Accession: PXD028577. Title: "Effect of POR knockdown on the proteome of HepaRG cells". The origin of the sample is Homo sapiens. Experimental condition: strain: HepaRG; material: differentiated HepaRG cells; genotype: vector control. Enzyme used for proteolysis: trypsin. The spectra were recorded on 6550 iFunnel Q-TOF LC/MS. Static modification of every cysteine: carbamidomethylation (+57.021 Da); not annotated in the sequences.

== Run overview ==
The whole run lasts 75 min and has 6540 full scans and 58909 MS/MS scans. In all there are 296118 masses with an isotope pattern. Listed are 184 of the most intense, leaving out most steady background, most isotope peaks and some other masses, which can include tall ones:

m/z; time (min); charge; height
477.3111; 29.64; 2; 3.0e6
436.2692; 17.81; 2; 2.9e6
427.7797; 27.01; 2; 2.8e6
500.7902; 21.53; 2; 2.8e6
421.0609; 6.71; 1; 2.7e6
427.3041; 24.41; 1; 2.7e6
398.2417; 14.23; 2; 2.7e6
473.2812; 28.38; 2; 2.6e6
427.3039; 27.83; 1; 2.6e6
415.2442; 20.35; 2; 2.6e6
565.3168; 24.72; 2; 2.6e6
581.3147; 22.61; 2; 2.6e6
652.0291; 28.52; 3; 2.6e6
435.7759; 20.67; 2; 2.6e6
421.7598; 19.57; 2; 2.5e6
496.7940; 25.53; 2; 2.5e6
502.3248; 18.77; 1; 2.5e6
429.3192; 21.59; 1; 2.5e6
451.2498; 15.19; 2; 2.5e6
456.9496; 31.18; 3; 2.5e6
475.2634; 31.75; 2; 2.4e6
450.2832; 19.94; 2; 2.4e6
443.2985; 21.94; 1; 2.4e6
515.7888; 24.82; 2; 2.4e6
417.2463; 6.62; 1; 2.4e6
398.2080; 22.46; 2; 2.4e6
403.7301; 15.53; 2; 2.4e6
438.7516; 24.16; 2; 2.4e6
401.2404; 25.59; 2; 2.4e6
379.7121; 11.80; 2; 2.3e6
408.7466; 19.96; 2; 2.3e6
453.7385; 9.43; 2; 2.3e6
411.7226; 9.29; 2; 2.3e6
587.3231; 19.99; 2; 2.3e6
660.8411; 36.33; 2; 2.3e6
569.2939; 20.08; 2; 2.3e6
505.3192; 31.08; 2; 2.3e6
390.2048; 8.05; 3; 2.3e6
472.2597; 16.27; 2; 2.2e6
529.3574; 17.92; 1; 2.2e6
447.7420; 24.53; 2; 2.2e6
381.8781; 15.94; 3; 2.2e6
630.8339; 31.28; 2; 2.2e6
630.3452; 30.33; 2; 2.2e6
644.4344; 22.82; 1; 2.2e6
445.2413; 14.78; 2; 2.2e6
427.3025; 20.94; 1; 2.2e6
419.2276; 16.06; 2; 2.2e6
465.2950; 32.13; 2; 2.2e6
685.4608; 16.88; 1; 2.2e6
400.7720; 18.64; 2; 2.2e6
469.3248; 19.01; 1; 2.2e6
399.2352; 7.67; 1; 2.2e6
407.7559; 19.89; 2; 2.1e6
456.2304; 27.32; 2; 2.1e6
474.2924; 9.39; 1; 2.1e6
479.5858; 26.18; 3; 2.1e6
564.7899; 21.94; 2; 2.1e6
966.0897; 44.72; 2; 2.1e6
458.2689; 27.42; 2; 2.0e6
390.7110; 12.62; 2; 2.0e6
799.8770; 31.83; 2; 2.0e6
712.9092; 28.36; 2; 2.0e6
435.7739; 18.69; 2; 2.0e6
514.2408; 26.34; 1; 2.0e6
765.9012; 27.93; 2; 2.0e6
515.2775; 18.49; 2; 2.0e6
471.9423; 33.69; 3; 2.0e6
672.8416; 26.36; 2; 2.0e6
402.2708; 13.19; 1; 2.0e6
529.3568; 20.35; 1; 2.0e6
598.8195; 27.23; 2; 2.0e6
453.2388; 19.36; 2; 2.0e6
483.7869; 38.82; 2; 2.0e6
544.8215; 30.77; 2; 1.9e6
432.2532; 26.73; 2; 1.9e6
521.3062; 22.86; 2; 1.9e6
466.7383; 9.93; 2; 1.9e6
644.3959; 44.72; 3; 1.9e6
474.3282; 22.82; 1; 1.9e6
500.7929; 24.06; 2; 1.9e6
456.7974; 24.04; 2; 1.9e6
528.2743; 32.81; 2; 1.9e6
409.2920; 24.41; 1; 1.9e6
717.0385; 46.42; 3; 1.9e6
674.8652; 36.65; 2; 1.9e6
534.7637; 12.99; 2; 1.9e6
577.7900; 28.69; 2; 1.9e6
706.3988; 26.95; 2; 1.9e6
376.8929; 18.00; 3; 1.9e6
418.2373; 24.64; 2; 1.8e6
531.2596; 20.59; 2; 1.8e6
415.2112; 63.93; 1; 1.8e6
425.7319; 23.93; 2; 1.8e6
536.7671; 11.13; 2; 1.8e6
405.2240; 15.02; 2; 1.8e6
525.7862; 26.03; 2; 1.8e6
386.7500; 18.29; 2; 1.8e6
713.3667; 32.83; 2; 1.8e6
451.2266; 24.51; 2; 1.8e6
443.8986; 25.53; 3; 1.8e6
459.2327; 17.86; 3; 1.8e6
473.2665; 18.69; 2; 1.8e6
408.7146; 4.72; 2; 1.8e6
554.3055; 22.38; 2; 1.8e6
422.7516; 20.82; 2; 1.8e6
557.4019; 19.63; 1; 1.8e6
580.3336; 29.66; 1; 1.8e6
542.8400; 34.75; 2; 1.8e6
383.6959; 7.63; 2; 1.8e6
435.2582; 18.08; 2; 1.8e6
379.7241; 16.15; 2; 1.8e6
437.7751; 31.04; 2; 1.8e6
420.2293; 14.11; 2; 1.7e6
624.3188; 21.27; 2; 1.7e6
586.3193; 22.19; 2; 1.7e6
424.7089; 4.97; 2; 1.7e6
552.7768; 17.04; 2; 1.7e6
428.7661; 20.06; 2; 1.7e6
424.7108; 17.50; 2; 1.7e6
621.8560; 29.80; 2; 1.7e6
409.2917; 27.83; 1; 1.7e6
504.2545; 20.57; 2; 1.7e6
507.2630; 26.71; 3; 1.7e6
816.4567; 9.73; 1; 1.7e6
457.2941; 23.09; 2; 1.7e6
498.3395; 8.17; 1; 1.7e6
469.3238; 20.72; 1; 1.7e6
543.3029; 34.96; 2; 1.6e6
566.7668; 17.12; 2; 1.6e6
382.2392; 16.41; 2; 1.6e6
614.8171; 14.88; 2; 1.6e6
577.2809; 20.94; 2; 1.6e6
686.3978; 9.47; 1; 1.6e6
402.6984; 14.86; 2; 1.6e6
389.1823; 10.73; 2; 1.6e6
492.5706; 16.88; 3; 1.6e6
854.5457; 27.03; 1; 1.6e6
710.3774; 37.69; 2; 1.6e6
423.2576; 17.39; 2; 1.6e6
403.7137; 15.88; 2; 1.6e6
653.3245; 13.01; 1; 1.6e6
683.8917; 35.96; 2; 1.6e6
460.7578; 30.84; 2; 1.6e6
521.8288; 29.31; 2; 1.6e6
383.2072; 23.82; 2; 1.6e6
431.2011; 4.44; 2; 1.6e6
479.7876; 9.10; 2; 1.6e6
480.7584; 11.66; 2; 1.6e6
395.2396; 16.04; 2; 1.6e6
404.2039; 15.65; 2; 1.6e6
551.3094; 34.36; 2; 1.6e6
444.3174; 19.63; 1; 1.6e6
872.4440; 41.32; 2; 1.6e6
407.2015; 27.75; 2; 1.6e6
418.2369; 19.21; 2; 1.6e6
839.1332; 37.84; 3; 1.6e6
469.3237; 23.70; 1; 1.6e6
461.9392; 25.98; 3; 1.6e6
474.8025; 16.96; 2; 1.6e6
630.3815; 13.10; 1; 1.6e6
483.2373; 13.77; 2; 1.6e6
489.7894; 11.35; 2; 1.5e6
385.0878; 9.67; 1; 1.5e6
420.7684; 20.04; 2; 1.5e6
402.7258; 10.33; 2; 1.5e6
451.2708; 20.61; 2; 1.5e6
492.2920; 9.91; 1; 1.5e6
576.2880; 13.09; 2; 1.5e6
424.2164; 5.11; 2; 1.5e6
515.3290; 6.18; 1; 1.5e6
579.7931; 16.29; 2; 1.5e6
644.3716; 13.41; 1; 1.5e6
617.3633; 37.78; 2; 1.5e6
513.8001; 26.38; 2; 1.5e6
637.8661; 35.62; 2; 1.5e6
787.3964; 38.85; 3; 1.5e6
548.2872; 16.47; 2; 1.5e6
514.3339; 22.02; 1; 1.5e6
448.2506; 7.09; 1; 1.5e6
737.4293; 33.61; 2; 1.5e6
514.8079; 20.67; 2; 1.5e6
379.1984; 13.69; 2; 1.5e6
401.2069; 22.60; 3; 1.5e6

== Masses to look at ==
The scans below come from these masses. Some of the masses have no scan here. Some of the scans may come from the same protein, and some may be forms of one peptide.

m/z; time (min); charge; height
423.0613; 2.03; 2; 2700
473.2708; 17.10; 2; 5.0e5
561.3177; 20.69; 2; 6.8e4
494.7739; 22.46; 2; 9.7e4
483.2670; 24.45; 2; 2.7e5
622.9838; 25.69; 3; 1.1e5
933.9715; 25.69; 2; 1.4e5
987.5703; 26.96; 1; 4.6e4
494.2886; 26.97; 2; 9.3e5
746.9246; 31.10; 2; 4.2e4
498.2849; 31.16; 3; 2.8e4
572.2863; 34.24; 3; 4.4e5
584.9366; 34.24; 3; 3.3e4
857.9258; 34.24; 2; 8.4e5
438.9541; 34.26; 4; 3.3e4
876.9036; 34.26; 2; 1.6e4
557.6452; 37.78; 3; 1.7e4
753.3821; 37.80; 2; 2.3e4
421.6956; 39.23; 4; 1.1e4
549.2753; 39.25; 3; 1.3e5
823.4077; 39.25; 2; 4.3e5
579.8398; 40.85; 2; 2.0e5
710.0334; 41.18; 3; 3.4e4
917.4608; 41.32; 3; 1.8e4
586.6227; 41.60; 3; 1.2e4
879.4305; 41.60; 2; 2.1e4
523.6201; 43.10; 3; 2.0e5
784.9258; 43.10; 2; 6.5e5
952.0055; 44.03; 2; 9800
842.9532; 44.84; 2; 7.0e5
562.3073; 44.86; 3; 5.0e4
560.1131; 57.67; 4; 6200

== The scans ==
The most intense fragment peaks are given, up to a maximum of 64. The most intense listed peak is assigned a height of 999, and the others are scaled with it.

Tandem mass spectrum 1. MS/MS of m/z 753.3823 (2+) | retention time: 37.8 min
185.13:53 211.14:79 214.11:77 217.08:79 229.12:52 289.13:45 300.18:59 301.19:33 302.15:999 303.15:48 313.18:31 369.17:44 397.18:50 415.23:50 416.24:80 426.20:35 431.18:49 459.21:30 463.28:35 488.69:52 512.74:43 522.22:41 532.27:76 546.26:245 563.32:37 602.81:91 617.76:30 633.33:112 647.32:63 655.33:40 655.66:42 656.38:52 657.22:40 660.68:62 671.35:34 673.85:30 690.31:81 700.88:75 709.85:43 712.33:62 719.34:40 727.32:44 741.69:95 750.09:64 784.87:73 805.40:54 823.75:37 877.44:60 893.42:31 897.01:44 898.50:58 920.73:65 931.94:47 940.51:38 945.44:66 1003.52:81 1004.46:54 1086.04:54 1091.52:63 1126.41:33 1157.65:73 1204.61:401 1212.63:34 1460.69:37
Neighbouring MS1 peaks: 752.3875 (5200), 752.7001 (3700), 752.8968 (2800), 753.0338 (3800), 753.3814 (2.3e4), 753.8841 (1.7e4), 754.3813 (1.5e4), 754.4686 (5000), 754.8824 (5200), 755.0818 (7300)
Best hit: HEPIGVCGQIIPW
Conf.: very weak
Lower-ranked matches: none found
Peak annotations:
| m/z | ion |
|---|---|
| 211.14 | int PI |
| 302.15 | y(2) |
| 415.23 | y(3) |
| 546.26 | b(10)²⁺ |
| 602.81 | b(11)²⁺ |
| 633.33 | b(6) |
| 656.38 | y(5) |
| 1091.52 | b(10) |
| 1204.61 | b(11) |

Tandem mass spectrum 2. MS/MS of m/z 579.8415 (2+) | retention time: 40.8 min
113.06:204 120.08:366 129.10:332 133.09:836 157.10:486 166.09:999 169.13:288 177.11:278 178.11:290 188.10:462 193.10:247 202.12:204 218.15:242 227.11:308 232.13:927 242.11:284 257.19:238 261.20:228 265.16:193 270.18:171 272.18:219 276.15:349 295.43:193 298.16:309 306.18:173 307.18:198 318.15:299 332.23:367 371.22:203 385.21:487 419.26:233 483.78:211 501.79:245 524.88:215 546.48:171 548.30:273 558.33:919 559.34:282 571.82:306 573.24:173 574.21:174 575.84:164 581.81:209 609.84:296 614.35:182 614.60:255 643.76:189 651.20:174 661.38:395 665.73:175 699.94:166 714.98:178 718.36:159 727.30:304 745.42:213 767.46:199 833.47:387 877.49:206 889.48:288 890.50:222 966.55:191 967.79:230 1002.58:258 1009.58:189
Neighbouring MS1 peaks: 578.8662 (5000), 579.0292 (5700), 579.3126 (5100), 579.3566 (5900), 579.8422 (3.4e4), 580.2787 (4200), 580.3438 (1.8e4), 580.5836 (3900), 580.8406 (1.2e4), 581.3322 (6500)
Best hit: [Carbamyl]-ILDLIESGKK
Conf.: strong
Lower-ranked matches: none found
Peak annotations:
| m/z | ion |
|---|---|
| 129.10 | a(1) |
| 157.10 | b(1) |
| 257.19 | y(2)-H2O |
| 270.18 | b(2) |
| 332.23 | y(3) |
| 385.21 | b(3) |
| 419.26 | y(4) |
| 501.79 | y(9)²⁺ |
| 548.30 | y(5) |
| 661.38 | y(6) |
| 889.48 | y(8) |
| 1002.58 | y(9) |

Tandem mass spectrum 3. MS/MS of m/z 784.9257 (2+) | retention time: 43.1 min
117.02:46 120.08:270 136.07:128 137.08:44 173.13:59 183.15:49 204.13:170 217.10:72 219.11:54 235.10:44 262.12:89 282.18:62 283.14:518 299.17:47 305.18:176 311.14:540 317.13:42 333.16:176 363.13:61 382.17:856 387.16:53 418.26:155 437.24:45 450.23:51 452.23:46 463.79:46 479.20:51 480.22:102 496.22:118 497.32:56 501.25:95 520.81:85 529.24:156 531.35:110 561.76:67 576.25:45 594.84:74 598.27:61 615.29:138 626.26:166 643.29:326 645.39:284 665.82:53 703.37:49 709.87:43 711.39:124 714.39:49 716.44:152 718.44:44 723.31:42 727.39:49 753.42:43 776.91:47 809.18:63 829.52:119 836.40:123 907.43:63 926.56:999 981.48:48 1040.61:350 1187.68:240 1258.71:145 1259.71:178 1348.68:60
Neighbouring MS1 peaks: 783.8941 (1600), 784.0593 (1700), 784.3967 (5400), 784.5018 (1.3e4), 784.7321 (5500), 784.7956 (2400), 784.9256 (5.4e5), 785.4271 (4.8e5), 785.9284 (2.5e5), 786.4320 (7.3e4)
Best hit: FYAFNPLAGGLLTGK
Conf.: very strong
Lower-ranked matches: none found
Peak annotations:
| m/z | ion |
|---|---|
| 120.08 | F immonium |
| 136.07 | Y immonium |
| 204.13 | y(2) |
| 219.11 | int AF |
| 262.12 | int FN |
| 282.18 | int PLA |
| 283.14 | a(2) |
| 299.17 | int LAGG |
| 305.18 | y(3) |
| 311.14 | b(2) |
| 333.16 | int AFN |
| 382.17 | b(3) |
| 418.26 | y(4) |
| 463.79 | y(10)²⁺ |
| 496.22 | int YAFN |
| 501.25 | a(4) |
| 520.81 | y(11)²⁺ |
| 529.24 | b(4) |
| 531.35 | y(5) |
| 615.29 | a(5) |
| 626.26 | b(5)-NH3 |
| 643.29 | b(5) |
| 645.39 | y(7) |
| 711.39 | y(14)²⁺ |
| 716.44 | y(8) |
| 723.31 | b(6)-NH3 |
| 829.52 | y(9) |
| 836.40 | b(7)-NH3 |
| 907.43 | b(8)-NH3 |
| 926.56 | y(10) |
| 981.48 | b(9) |
| 1040.61 | y(11) |
| 1187.68 | y(12) |
| 1258.71 | y(13) |
| 1259.71 | y(13) iso1 |
| 1348.68 | b(13)-NH3 |

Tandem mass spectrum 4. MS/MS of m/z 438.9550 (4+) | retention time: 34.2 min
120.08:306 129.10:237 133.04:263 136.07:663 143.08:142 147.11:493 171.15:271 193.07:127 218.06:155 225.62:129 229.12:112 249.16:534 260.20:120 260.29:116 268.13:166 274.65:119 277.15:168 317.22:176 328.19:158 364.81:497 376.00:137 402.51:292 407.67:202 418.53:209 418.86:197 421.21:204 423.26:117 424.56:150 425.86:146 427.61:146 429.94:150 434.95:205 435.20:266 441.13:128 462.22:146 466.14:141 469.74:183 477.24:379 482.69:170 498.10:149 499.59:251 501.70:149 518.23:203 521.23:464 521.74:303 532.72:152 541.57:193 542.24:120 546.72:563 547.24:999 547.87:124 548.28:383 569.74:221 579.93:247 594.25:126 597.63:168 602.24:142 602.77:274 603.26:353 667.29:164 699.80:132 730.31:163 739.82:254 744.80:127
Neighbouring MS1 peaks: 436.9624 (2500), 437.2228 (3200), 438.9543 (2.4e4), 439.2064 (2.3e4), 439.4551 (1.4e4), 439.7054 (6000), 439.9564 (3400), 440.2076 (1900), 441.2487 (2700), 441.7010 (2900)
Best hit: LYSNAYLNDLAGCIK and a potassium ion in place of a proton (+37.956 Da), position not fixed by the fragments
Conf.: strong
Lower-ranked matches: none found
Peak annotations:
| m/z | ion |
|---|---|
| 133.04 | C(cam) immonium |
| 136.07 | Y immonium |
| 147.11 | y(1) |
| 249.16 | a(2) |
| 260.20 | y(2) |
| 274.65 | y(5)²⁺ |
| 277.15 | b(2) |
| 407.67 | y(7)²⁺ |
| 477.24 | y(4) |
| 521.23 | y(9)²⁺ |
| 548.28 | y(5) |
| 594.25 | y(10)-NH3²⁺ |
| 602.77 | y(10)²⁺ |
| 730.31 | y(13)-NH3²⁺ |

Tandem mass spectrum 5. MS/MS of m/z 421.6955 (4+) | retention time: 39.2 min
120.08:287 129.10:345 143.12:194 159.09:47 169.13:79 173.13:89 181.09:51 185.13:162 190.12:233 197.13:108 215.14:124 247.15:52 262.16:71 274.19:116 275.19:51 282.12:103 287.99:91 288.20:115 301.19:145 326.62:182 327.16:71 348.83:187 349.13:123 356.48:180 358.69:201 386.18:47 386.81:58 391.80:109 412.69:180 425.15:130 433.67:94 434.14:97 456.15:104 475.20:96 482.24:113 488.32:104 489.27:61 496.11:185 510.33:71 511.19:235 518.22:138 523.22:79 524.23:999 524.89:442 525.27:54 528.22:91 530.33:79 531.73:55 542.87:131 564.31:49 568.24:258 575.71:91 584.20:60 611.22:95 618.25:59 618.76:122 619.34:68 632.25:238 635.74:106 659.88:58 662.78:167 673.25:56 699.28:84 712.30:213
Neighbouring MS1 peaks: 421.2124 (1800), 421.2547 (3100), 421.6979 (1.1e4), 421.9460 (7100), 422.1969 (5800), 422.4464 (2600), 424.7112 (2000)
Best hit: IFVEESIYDEFVR with a calcium ion in place of two protons (+37.947 Da); the site is not settled
Conf.: very weak
Lower-ranked matches: none found
Peak annotations:
| m/z | ion |
|---|---|
| 120.08 | F immonium |
| 274.19 | y(2) |
| 433.67 | y(6)²⁺ |
| 489.27 | b(4) |
| 662.78 | y(10)²⁺ |
| 712.30 | y(11)²⁺ |

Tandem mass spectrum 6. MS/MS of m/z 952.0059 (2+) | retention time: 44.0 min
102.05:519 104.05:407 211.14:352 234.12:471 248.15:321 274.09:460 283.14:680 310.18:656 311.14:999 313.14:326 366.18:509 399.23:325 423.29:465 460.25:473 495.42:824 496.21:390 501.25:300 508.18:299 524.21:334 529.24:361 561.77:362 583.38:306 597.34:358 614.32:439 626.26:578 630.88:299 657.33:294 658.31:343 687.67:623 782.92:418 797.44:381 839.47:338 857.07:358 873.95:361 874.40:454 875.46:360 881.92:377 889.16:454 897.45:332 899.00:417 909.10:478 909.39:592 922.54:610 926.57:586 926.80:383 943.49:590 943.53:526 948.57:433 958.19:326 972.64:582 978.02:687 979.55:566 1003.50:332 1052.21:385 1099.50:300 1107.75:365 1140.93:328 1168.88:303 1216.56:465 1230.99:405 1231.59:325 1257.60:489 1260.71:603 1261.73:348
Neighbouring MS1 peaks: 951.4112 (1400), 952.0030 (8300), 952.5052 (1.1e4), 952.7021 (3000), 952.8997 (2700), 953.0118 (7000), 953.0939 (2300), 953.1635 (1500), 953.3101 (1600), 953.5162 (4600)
Best hit: FYAFNPLAGGLLTGK[Carbamyl]YK
Conf.: very weak
Lower-ranked matches: FYAFNPLAGGLLTGKYK[Carbamyl] (very weak)
Peak annotations (first sequence):
| m/z | ion |
|---|---|
| 283.14 | a(2) |
| 310.18 | y(2) |
| 311.14 | b(2) |
| 496.21 | int YAFN |
| 529.24 | b(4) |
| 626.26 | b(5)-NH3 |
| 630.88 | y(12)²⁺ |
| 797.44 | b(15)²⁺ |
| 922.54 | y(8) |
| 943.49 | p-NH3²⁺ |
| 979.55 | y(9) |
| 1260.71 | y(12) |

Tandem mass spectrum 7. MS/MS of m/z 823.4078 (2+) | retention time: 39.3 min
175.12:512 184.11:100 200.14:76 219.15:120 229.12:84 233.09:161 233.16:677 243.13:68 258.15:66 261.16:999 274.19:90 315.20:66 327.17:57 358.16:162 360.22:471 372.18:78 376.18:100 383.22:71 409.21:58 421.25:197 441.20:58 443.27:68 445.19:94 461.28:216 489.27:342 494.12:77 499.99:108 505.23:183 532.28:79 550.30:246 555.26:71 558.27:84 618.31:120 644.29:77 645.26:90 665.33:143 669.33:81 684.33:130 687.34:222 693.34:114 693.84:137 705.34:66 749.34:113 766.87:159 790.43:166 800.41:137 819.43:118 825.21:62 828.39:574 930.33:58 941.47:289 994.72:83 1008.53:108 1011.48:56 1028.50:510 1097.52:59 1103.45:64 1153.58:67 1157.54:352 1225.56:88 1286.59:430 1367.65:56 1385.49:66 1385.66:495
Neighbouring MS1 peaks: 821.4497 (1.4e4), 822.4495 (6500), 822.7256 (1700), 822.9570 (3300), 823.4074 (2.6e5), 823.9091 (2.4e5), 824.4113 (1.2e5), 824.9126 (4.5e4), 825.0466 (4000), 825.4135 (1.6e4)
Best hit: IFVEESIYDEFVR
Conf.: very strong
Lower-ranked matches: none found
Peak annotations:
| m/z | ion |
|---|---|
| 175.12 | y(1) |
| 233.16 | a(2) |
| 261.16 | b(2) |
| 274.19 | y(2) |
| 360.22 | b(3) |
| 376.18 | int FVE |
| 421.25 | y(3) |
| 461.28 | a(4) |
| 489.27 | b(4) |
| 505.23 | int FVEE |
| 532.28 | y(4)-H2O |
| 550.30 | y(4) |
| 618.31 | b(5) |
| 665.33 | y(5) |
| 684.33 | y(11)-H2O²⁺ |
| 687.34 | b(6)-H2O |
| 693.34 | y(11)²⁺ |
| 693.84 | y(11)²⁺ iso1 |
| 705.34 | b(6) |
| 766.87 | y(12)²⁺ |
| 800.41 | b(7)-H2O |
| 828.39 | y(6) |
| 941.47 | y(7) |
| 1011.48 | y(8)-NH3 |
| 1028.50 | y(8) |
| 1157.54 | y(9) |
| 1225.56 | b(10) |
| 1286.59 | y(10) |
| 1367.65 | y(11)-H2O |
| 1385.66 | y(11) |

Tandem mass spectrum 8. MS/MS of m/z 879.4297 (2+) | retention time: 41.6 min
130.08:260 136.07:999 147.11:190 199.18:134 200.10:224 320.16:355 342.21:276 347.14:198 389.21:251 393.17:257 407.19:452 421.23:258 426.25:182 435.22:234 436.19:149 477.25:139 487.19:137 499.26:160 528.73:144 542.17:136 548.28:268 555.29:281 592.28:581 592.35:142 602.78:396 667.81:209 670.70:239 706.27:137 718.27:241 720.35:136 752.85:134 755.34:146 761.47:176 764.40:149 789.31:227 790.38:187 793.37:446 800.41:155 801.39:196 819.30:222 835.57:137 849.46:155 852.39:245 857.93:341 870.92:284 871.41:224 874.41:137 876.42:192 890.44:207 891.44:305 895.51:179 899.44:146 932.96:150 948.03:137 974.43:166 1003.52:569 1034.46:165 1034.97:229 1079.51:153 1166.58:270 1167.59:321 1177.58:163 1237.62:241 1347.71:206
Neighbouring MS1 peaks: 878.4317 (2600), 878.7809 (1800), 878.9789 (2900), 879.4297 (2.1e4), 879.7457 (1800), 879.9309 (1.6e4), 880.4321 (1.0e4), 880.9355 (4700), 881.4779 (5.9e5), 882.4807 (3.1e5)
Best hit: [Carbamyl]-LYSNAYLNDLAGCIK
Conf.: strong
Lower-ranked matches: none found
Peak annotations:
| m/z | ion |
|---|---|
| 130.08 | y(1)-NH3 |
| 136.07 | Y immonium |
| 320.16 | b(2) |
| 407.19 | b(3) |
| 477.25 | y(4) |
| 548.28 | y(5) |
| 592.28 | b(5) |
| 667.81 | y(12)-NH3²⁺ |
| 755.34 | b(6) |
| 801.39 | y(14)²⁺ |
| 870.92 | p-NH3²⁺ |
| 890.44 | y(8) |
| 1003.52 | y(9) |
| 1166.58 | y(10) |
| 1167.59 | y(10) iso1 |
| 1237.62 | y(11) |

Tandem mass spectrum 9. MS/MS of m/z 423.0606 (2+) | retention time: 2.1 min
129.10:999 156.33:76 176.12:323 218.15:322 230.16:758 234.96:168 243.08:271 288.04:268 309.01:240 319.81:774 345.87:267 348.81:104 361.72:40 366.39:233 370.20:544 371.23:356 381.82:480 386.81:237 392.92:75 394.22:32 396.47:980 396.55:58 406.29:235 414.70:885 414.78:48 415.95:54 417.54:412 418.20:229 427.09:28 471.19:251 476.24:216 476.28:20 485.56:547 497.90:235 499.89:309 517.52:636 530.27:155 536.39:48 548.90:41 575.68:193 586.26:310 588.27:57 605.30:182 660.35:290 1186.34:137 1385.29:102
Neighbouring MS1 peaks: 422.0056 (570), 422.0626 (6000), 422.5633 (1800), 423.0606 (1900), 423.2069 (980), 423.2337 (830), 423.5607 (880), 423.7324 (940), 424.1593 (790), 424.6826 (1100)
Best hit: no confident match

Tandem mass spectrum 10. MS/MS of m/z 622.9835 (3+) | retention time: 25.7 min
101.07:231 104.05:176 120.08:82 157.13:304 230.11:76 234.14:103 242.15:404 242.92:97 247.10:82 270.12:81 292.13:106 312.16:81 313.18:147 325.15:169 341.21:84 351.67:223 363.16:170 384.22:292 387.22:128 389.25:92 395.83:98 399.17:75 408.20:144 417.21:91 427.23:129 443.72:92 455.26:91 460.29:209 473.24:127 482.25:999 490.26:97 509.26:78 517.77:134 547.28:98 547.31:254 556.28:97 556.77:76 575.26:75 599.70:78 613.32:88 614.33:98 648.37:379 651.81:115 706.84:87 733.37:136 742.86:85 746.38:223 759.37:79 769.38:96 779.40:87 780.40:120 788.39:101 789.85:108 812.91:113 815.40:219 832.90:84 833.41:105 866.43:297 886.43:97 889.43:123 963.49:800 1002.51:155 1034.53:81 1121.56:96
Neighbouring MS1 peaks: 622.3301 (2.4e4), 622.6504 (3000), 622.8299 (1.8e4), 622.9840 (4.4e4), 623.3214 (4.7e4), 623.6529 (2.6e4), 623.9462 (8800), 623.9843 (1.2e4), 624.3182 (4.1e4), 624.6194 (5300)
Best hit: ALQAAYGASAPSMTSATLR
Conf.: very strong
Lower-ranked matches: none found
Peak annotations:
| m/z | ion |
|---|---|
| 101.07 | Q immonium |
| 104.05 | M immonium |
| 157.13 | a(2) |
| 230.11 | int ASA |
| 242.15 | int LQ |
| 292.13 | int AYG |
| 313.18 | b(3) |
| 363.16 | int AAYG |
| 384.22 | b(4) |
| 389.25 | y(3) |
| 455.26 | b(5) |
| 460.29 | y(4) |
| 473.24 | y(9)-H2O²⁺ |
| 482.25 | y(9)²⁺ |
| 509.26 | y(10)-NH3²⁺ |
| 517.77 | y(10)²⁺ |
| 547.31 | y(5) |
| 648.37 | y(6) |
| 706.84 | y(14)²⁺ |
| 733.37 | y(15)-H2O²⁺ |
| 746.38 | b(8) |
| 769.38 | y(16)-NH3²⁺ |
| 779.40 | y(7) |
| 815.40 | b(9)-H2O |
| 832.90 | y(17)-H2O²⁺ |
| 833.41 | b(9) |
| 866.43 | y(8) |
| 886.43 | b(10)-H2O |
| 889.43 | y(18)-H2O²⁺ |
| 963.49 | y(9) |
| 1034.53 | y(10) |
| 1121.56 | y(11) |

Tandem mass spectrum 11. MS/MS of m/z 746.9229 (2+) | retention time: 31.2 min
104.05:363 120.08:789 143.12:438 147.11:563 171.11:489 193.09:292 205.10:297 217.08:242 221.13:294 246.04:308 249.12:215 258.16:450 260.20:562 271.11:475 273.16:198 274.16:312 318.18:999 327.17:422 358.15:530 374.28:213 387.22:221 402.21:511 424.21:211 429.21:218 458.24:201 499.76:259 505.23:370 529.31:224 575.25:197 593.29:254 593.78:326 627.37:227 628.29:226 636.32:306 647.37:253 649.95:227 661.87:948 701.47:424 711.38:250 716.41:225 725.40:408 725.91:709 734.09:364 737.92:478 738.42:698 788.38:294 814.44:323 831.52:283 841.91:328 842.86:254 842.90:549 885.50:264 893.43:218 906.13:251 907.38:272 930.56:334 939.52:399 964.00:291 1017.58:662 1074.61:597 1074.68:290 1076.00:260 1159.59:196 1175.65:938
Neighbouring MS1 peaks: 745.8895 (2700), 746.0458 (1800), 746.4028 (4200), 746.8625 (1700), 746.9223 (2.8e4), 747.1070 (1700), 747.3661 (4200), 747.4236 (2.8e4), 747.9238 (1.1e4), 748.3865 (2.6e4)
Best hit: VAFTGSTEVGK[Carbamyl]LIK
Conf.: moderate
Lower-ranked matches: none found
Peak annotations:
| m/z | ion |
|---|---|
| 120.08 | F immonium |
| 143.12 | a(2) |
| 147.11 | y(1) |
| 171.11 | b(2) |
| 260.20 | y(2) |
| 318.18 | b(3) |
| 458.24 | b(5)-H2O |
| 529.31 | y(10)-NH3²⁺ |
| 661.87 | y(12)²⁺ |
| 737.92 | p-H2O²⁺ |
| 738.42 | p-NH3²⁺ |
| 930.56 | y(8) |
| 1017.58 | y(9) |
| 1074.61 | y(10) |
| 1175.65 | y(11) |

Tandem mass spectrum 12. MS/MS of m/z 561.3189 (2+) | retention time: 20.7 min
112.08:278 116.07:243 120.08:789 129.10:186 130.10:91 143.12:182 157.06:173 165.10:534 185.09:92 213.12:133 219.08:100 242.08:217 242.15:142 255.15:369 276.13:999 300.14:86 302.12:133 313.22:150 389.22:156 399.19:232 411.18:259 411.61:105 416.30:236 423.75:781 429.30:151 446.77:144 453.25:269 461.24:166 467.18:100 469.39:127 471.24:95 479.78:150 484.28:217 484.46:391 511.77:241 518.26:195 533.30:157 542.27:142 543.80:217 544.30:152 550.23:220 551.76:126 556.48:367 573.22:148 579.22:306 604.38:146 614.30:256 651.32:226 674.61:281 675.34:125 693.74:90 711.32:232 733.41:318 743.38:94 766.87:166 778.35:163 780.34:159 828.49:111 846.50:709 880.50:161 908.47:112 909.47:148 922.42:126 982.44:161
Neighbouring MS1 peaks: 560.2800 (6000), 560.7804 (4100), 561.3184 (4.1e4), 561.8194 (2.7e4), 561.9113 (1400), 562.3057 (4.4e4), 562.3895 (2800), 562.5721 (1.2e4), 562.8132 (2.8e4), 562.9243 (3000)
Best hit: FQLETSLKR
Conf.: strong
Lower-ranked matches: none found
Peak annotations:
| m/z | ion |
|---|---|
| 120.08 | F immonium |
| 276.13 | b(2) |
| 389.22 | b(3) |
| 416.30 | y(3) |
| 423.75 | y(7)²⁺ |
| 518.26 | b(4) |
| 604.38 | y(5) |
| 733.41 | y(6) |
| 828.49 | y(7)-H2O |
| 846.50 | y(7) |

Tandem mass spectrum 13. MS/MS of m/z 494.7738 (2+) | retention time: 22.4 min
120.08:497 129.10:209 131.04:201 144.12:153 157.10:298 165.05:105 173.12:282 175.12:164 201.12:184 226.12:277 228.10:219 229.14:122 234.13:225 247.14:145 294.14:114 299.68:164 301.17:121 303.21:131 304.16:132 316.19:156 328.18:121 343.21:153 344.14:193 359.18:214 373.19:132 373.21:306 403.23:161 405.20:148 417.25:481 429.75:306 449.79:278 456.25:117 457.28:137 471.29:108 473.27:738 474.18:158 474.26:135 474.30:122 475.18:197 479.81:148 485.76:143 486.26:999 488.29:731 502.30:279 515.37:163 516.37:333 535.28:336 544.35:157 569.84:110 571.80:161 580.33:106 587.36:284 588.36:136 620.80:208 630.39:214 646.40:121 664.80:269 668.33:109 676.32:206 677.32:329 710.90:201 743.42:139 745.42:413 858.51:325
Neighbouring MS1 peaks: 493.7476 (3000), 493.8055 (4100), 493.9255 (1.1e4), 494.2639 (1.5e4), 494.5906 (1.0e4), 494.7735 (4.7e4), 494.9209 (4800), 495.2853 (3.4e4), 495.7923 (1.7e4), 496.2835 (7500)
Best hit: [Carbamyl]-SLDDVIKR
Conf.: strong
Lower-ranked matches: none found
Peak annotations:
| m/z | ion |
|---|---|
| 131.04 | b(1) |
| 175.12 | y(1) |
| 226.12 | b(2)-H2O |
| 303.21 | y(2) |
| 328.18 | int DVI |
| 344.14 | int LDD |
| 373.21 | y(6)²⁺ |
| 429.75 | y(7)²⁺ |
| 474.18 | b(4) |
| 485.76 | p-H2O²⁺ |
| 486.26 | p-NH3²⁺ |
| 515.37 | y(4) |
| 630.39 | y(5) |
| 668.33 | b(6)-H2O |
| 745.42 | y(6) |
| 858.51 | y(7) |

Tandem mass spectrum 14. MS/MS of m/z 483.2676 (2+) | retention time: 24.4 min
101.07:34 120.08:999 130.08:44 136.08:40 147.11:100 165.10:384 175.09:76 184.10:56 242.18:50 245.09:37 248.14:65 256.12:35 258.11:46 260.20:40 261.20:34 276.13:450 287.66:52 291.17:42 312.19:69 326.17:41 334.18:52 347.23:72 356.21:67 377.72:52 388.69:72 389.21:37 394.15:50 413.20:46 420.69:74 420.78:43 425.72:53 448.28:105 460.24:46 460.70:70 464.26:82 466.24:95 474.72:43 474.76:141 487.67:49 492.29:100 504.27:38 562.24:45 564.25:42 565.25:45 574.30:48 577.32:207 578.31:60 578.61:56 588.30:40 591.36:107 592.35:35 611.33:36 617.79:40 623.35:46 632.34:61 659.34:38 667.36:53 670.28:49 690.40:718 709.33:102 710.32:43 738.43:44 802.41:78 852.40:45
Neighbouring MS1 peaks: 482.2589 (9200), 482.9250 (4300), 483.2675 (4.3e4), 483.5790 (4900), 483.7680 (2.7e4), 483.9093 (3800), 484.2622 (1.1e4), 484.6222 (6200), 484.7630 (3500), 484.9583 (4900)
Relative to scan 12, the neutral mass is about 156.10 Da lighter. The peaks in common include scan 12's b(2) and b(3). Shifted by that mass: that scan's y(5) to 448.28 (y(4) here), y(6) to 577.32 (y(5) here), y(7) to 690.40 (y(6) here).
Best hit: FQLETSLK
Conf.: very strong
Lower-ranked matches: none found
Peak annotations:
| m/z | ion |
|---|---|
| 101.07 | Q immonium |
| 120.08 | F immonium |
| 130.08 | y(1)-NH3 |
| 147.11 | y(1) |
| 248.14 | a(2) |
| 276.13 | b(2) |
| 347.23 | y(3) |
| 389.21 | b(3) |
| 448.28 | y(4) |
| 474.76 | p-NH3²⁺ |
| 577.32 | y(5) |
| 690.40 | y(6) |

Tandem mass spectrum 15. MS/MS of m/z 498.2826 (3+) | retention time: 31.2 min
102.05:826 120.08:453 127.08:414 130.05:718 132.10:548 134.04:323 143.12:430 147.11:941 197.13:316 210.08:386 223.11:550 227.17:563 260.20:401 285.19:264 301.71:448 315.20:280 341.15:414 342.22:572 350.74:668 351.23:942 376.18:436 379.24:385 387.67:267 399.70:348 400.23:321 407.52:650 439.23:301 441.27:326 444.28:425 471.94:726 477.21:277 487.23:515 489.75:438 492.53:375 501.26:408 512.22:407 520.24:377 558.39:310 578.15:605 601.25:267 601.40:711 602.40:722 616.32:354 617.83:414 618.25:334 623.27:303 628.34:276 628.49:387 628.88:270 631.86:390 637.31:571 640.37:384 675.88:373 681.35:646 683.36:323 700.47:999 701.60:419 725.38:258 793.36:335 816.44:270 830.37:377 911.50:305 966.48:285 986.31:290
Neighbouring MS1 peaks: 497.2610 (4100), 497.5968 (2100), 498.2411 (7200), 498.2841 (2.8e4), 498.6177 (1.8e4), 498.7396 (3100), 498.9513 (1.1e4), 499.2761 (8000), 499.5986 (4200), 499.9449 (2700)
Best hit: unknown

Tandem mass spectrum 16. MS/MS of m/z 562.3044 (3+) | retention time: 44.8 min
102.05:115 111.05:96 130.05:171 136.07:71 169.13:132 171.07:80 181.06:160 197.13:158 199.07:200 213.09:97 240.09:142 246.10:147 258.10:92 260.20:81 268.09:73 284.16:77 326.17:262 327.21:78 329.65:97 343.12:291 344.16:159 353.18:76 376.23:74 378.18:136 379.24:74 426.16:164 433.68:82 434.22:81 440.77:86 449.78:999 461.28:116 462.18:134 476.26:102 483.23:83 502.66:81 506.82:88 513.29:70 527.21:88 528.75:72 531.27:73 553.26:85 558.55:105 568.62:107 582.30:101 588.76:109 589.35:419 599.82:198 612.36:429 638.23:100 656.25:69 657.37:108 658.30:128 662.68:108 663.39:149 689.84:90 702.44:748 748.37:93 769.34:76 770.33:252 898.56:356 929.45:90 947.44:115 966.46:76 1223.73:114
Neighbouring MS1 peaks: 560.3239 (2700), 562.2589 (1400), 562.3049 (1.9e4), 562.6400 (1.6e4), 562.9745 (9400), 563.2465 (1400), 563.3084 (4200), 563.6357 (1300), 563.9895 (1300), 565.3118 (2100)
Best hit: [Acetyl]-SSSGTPDLPVLLTDLK
Conf.: strong
Lower-ranked matches: none found
Peak annotations:
| m/z | ion |
|---|---|
| 102.05 | a(1) |
| 130.05 | b(1) |
| 199.07 | b(2)-H2O |
| 213.09 | int PD |
| 260.20 | y(2) |
| 326.17 | int PDL |
| 343.12 | b(4)-H2O |
| 440.77 | y(8)-H2O²⁺ |
| 449.78 | y(8)²⁺ |
| 462.18 | b(5) |
| 476.26 | y(4) |
| 589.35 | y(5) |
| 612.36 | y(11)²⁺ |
| 656.25 | b(7)-H2O |
| 702.44 | y(6) |
| 769.34 | b(8)-H2O |
| 898.56 | y(8) |
| 1223.73 | y(11) |

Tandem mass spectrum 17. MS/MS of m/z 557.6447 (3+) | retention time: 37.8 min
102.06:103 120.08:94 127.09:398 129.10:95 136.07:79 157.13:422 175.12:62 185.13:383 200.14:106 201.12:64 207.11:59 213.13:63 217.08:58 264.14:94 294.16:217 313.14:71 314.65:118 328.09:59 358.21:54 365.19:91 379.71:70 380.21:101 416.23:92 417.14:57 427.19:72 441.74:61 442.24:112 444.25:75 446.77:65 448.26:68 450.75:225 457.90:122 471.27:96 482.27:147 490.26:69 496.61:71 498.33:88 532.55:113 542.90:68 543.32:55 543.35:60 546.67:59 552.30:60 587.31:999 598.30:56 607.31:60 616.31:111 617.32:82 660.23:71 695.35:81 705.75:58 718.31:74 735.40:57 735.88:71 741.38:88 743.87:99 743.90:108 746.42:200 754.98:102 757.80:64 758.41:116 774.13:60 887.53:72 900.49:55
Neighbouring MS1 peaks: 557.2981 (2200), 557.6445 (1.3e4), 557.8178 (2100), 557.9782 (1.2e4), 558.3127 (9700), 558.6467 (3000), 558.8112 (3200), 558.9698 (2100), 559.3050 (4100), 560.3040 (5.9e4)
Best hit: AIPLFGNSLK[Carbamyl]PDSLR
Conf.: weak
Lower-ranked matches: none found
Peak annotations:
| m/z | ion |
|---|---|
| 120.08 | F immonium |
| 157.13 | a(2) |
| 175.12 | y(1) |
| 185.13 | b(2) |
| 294.16 | y(5)²⁺ |
| 358.21 | y(3)-NH3 |
| 379.71 | y(6)²⁺ |
| 490.26 | y(4) |
| 587.31 | y(5) |
| 616.31 | int PLFGNS |
| 735.40 | y(13)-NH3²⁺ |
| 741.38 | y(6)-NH3 |
| 743.90 | y(13)²⁺ |
| 758.41 | y(6) |

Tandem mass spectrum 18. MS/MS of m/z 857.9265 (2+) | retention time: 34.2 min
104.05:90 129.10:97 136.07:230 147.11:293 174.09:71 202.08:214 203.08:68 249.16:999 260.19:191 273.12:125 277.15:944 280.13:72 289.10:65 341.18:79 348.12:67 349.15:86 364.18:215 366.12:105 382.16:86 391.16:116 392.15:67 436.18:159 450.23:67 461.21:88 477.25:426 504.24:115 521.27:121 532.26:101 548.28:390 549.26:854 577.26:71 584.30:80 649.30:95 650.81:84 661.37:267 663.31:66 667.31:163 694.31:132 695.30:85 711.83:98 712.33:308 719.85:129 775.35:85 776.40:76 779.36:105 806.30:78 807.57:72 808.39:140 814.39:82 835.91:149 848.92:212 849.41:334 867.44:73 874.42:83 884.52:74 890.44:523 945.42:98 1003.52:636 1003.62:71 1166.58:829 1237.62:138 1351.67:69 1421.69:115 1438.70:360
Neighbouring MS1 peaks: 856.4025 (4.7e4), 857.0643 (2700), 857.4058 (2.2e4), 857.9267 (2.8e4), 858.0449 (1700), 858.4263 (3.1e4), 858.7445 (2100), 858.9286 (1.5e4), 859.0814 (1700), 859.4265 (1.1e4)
Compared with scan 4, the neutral mass is about 37.95 Da lighter. Recurring here: that scan's b(2), y(1), y(2), y(4) and y(5).
Best hit: LYSNAYLNDLAGCIK
Conf.: very strong
Lower-ranked matches: none found
Peak annotations:
| m/z | ion |
|---|---|
| 129.10 | y(1)-H2O |
| 136.07 | Y immonium |
| 147.11 | y(1) |
| 174.09 | int SN-CO |
| 202.08 | int SN |
| 249.16 | a(2) |
| 260.19 | y(2) |
| 273.12 | int SNA |
| 277.15 | b(2) |
| 289.10 | int AGC |
| 349.15 | int NAY |
| 364.18 | b(3) |
| 436.18 | int YSNA |
| 477.25 | y(4) |
| 521.27 | a(5) |
| 548.28 | y(5) |
| 549.26 | b(5) |
| 661.37 | y(6) |
| 694.31 | b(6)-H2O |
| 695.30 | b(6)-NH3 |
| 712.33 | b(6) |
| 719.85 | y(13)²⁺ |
| 776.40 | y(7) |
| 808.39 | b(7)-NH3 |
| 848.92 | p-H2O²⁺ |
| 849.41 | p-NH3²⁺ |
| 890.44 | y(8) |
| 1003.52 | y(9) |
| 1166.58 | y(10) |
| 1237.62 | y(11) |
| 1351.67 | y(12) |
| 1421.69 | y(13)-NH3 |
| 1438.70 | y(13) |

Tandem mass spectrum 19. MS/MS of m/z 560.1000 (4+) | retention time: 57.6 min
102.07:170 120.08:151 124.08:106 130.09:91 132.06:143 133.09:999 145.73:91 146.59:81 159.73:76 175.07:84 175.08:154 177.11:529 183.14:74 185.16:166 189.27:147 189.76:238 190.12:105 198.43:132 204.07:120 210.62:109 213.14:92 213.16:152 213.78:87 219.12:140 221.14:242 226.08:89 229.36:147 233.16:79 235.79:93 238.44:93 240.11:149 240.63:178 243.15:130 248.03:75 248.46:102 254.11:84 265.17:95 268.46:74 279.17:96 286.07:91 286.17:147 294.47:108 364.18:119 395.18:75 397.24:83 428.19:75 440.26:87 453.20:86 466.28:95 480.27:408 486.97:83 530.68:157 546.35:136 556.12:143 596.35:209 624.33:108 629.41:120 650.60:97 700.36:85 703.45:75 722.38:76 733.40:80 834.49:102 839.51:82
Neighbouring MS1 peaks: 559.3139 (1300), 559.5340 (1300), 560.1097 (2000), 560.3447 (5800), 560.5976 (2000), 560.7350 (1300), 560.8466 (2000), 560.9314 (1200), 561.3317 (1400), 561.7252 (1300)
Best hit: VLLPLHFLLPIFLAAVPAHR
Conf.: weak
Lower-ranked matches: none found
Peak annotations:
| m/z | ion |
|---|---|
| 120.08 | F immonium |
| 185.16 | a(2) |
| 213.16 | b(2) |
| 240.63 | y(4)²⁺ |
| 480.27 | y(4) |
| 596.35 | y(11)²⁺ |
| 834.49 | y(8) |

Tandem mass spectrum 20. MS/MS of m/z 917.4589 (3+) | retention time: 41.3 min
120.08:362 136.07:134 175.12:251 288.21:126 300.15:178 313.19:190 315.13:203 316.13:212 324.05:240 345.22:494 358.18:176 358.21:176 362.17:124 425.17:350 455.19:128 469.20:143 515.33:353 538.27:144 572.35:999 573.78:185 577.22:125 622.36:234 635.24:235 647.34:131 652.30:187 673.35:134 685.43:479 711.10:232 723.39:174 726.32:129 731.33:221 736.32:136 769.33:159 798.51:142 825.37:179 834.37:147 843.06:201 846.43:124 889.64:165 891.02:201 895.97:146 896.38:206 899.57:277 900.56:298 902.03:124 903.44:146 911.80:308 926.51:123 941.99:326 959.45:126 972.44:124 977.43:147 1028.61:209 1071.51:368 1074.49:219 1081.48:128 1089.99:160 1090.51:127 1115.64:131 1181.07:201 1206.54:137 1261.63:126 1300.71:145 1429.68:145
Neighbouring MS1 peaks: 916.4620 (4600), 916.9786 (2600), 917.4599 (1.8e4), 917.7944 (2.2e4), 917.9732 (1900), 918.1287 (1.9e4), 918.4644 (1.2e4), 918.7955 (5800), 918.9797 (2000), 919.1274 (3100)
Best hit: GHTEIDTAFVYSEGQSETILGGLGLR
Conf.: very strong
Lower-ranked matches: none found
Peak annotations:
| m/z | ion |
|---|---|
| 120.08 | F immonium |
| 136.07 | Y immonium |
| 175.12 | y(1) |
| 288.21 | y(2) |
| 315.13 | int EGQ |
| 345.22 | y(3) |
| 425.17 | b(4) |
| 515.33 | y(5) |
| 538.27 | b(5) |
| 572.35 | y(6) |
| 622.36 | y(12)²⁺ |
| 652.30 | b(12)-H2O²⁺ |
| 685.43 | y(7) |
| 736.32 | b(7)-H2O |
| 798.51 | y(8) |
| 825.37 | b(8) |
| 899.57 | y(9) |
| 900.56 | y(9) iso1 |
| 911.80 | p-NH3³⁺ |
| 972.44 | b(9) |
| 1028.61 | y(10) |
| 1071.51 | b(10) |
| 1081.48 | b(20)-NH3²⁺ |
| 1089.99 | b(20)²⁺ |
| 1115.64 | y(11) |
| 1300.71 | y(13) |

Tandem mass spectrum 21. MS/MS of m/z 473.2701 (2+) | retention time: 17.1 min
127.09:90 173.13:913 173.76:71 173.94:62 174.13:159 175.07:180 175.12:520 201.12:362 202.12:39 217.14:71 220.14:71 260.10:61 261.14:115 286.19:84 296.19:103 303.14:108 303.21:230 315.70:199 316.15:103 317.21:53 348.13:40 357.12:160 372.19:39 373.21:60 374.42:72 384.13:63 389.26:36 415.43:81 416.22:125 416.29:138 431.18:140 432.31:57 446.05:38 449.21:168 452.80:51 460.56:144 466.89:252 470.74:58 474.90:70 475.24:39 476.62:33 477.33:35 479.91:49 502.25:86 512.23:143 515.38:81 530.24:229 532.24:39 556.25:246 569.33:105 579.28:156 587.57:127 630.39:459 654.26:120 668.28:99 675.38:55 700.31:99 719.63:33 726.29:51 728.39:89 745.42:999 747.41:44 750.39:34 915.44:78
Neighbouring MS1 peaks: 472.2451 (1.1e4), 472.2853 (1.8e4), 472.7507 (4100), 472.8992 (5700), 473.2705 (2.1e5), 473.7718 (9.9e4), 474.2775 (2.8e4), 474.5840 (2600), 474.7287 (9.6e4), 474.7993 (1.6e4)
Relative to scan 13, the neutral mass is about 43.01 Da lighter. Shared peaks include that scan's y(1), y(2), y(4), y(5), y(6) and y(6)²⁺.
Best hit: SLDDVIKR
Conf.: very strong
Lower-ranked matches: none found
Peak annotations:
| m/z | ion |
|---|---|
| 173.13 | a(2) |
| 175.12 | y(1) |
| 201.12 | b(2) |
| 286.19 | y(2)-NH3 |
| 303.21 | y(2) |
| 315.70 | y(5)²⁺ |
| 316.15 | b(3) |
| 373.21 | y(6)²⁺ |
| 416.29 | y(3) |
| 431.18 | b(4) |
| 502.25 | a(5) |
| 512.23 | b(5)-H2O |
| 515.38 | y(4) |
| 530.24 | b(5) |
| 630.39 | y(5) |
| 728.39 | y(6)-NH3 |
| 745.42 | y(6) |

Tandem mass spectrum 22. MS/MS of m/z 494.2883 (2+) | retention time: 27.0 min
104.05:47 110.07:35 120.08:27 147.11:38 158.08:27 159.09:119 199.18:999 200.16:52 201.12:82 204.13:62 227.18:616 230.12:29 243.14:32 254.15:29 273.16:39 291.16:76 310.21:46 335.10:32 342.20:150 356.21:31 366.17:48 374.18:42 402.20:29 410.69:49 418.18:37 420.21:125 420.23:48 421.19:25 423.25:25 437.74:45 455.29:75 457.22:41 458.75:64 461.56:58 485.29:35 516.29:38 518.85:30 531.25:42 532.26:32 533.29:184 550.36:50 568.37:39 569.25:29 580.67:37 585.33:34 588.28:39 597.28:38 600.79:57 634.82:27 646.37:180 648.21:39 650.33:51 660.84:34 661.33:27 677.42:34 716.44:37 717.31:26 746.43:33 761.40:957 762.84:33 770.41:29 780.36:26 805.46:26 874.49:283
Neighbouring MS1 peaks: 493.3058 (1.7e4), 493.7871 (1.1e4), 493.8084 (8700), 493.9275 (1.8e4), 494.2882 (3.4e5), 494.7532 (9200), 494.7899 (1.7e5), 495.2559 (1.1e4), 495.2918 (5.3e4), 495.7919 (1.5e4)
Best hit: ILDLIESGK
Conf.: very strong
Lower-ranked matches: none found
Peak annotations:
| m/z | ion |
|---|---|
| 147.11 | y(1) |
| 199.18 | a(2) |
| 204.13 | y(2) |
| 227.18 | b(2) |
| 243.14 | int IE |
| 273.16 | y(3)-H2O |
| 291.16 | y(3) |
| 342.20 | b(3) |
| 402.20 | y(4)-H2O |
| 420.21 | y(4) |
| 437.74 | y(8)²⁺ |
| 455.29 | b(4) |
| 485.29 | p-H2O²⁺ |
| 533.29 | y(5) |
| 550.36 | b(5)-H2O |
| 568.37 | b(5) |
| 646.37 | y(6) |
| 761.40 | y(7) |
| 874.49 | y(8) |

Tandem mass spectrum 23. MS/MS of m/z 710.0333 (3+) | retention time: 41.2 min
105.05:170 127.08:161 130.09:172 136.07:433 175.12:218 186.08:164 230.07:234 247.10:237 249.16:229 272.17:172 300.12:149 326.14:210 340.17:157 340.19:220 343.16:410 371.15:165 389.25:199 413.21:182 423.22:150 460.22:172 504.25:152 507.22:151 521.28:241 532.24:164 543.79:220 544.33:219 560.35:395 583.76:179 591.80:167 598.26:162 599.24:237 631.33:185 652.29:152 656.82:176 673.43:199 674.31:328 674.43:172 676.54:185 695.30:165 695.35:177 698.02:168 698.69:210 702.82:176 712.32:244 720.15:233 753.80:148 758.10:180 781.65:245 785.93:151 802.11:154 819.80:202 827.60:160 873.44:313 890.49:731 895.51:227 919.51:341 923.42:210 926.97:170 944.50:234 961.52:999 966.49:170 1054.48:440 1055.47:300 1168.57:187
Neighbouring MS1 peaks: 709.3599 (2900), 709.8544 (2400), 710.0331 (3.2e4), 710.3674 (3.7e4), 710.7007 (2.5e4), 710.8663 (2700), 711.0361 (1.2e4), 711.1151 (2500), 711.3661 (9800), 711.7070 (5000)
Best hit: LYSNAYLNDLAGCIK[Carbamyl]TLR
Conf.: weak
Lower-ranked matches: none found
Peak annotations:
| m/z | ion |
|---|---|
| 136.07 | Y immonium |
| 175.12 | y(1) |
| 249.16 | a(2) |
| 272.17 | y(4)-NH3²⁺ |
| 343.16 | int LND |
| 389.25 | y(3) |
| 460.22 | b(4)-H2O |
| 532.24 | b(5)-NH3 |
| 560.35 | y(4) |
| 673.43 | y(5) |
| 695.30 | b(6)-NH3 |
| 712.32 | b(6) |
| 873.44 | y(7)-NH3 |
| 890.49 | y(7) |
| 944.50 | y(8)-NH3 |
| 961.52 | y(8) |
| 1054.48 | b(9) |

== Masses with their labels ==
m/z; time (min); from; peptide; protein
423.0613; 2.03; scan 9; unassigned; -
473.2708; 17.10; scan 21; SLDDVIKR; ALDH1A1
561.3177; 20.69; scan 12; FQLETSLKR; AKR7A3
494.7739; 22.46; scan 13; [Carbamyl]-SLDDVIKR; ALDH1A1
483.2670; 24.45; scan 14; FQLETSLK; AKR7A3
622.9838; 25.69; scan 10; ALQAAYGASAPSMTSATLR; AKR7A3
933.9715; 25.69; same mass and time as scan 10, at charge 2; ALQAAYGASAPSMTSATLR; AKR7A3
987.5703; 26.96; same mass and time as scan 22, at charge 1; ILDLIESGK; ALDH1A1
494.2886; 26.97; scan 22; ILDLIESGK; ALDH1A1
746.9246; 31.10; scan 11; VAFTGSTEVGK[Carbamyl]LIK (uncertain); ALDH1A1, if the peptide is right
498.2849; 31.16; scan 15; unassigned; -
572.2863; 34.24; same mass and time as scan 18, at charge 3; LYSNAYLNDLAGCIK; ALDH1A1
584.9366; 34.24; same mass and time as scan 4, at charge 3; LYSNAYLNDLAGCIK with a potassium ion in place of a proton (+37.956 Da) (unlocalised); ALDH1A1
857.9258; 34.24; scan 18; LYSNAYLNDLAGCIK; ALDH1A1
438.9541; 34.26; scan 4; LYSNAYLNDLAGCIK with a potassium ion in place of a proton (+37.956 Da); the site is not settled; ALDH1A1
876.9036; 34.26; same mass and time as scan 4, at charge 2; LYSNAYLNDLAGCIK plus a potassium ion in place of a proton (+37.956 Da), site not determined; ALDH1A1
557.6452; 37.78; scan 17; AIPLFGNSLK[Carbamyl]PDSLR (only a guess); AKR7A3, if the peptide is right
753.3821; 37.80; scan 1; HEPIGVCGQIIPW (only a guess); ALDH1A1 (or a close relative), if the peptide is right
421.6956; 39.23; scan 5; IFVEESIYDEFVR, carrying a calcium ion in place of two protons (+37.947 Da) at an undetermined site (only a guess); ALDH1A1, if the peptide is right
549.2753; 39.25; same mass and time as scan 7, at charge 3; IFVEESIYDEFVR; ALDH1A1
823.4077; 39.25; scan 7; IFVEESIYDEFVR; ALDH1A1
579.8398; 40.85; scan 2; [Carbamyl]-ILDLIESGKK; ALDH1A1
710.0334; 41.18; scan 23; LYSNAYLNDLAGCIK[Carbamyl]TLR (only a guess); ALDH1A1, if the peptide is right
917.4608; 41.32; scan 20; GHTEIDTAFVYSEGQSETILGGLGLR; AKR7A3
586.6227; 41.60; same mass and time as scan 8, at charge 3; [Carbamyl]-LYSNAYLNDLAGCIK; ALDH1A1
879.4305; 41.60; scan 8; [Carbamyl]-LYSNAYLNDLAGCIK; ALDH1A1
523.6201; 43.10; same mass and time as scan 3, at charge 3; FYAFNPLAGGLLTGK; AKR7A3
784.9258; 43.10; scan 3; FYAFNPLAGGLLTGK; AKR7A3
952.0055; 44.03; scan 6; FYAFNPLAGGLLTGK[Carbamyl]YK (only a guess); AKR7A3, if the peptide is right
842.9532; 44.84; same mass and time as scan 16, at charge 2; [Acetyl]-SSSGTPDLPVLLTDLK; ALDH1A1
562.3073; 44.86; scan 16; [Acetyl]-SSSGTPDLPVLLTDLK; ALDH1A1
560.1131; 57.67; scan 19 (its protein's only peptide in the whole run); VLLPLHFLLPIFLAAVPAHR (uncertain); SLC22A7, if the peptide is right (rests on one peptide)

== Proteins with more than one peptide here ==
- Scans 2, 4, 7, 8, 13, 16, 18, 21 and 22: 6 peptides of Aldehyde dehydrogenase 1A1 (ALDH1A1, P00352). These scans cover residues 2-17, 114-128, 309-321, 354-363 and 413-420 of its 501 residues. Scans 1, 5, 11 and 23 may belong here too.
- Scans 3, 10, 12, 14 and 20: 5 peptides of Aldo-keto reductase family 7 member A3 (AKR7A3, O95154). These scans cover residues 39-64, 93-101, 194-208 and 251-269 of its 331 residues. Scans 6 and 17 may belong here too.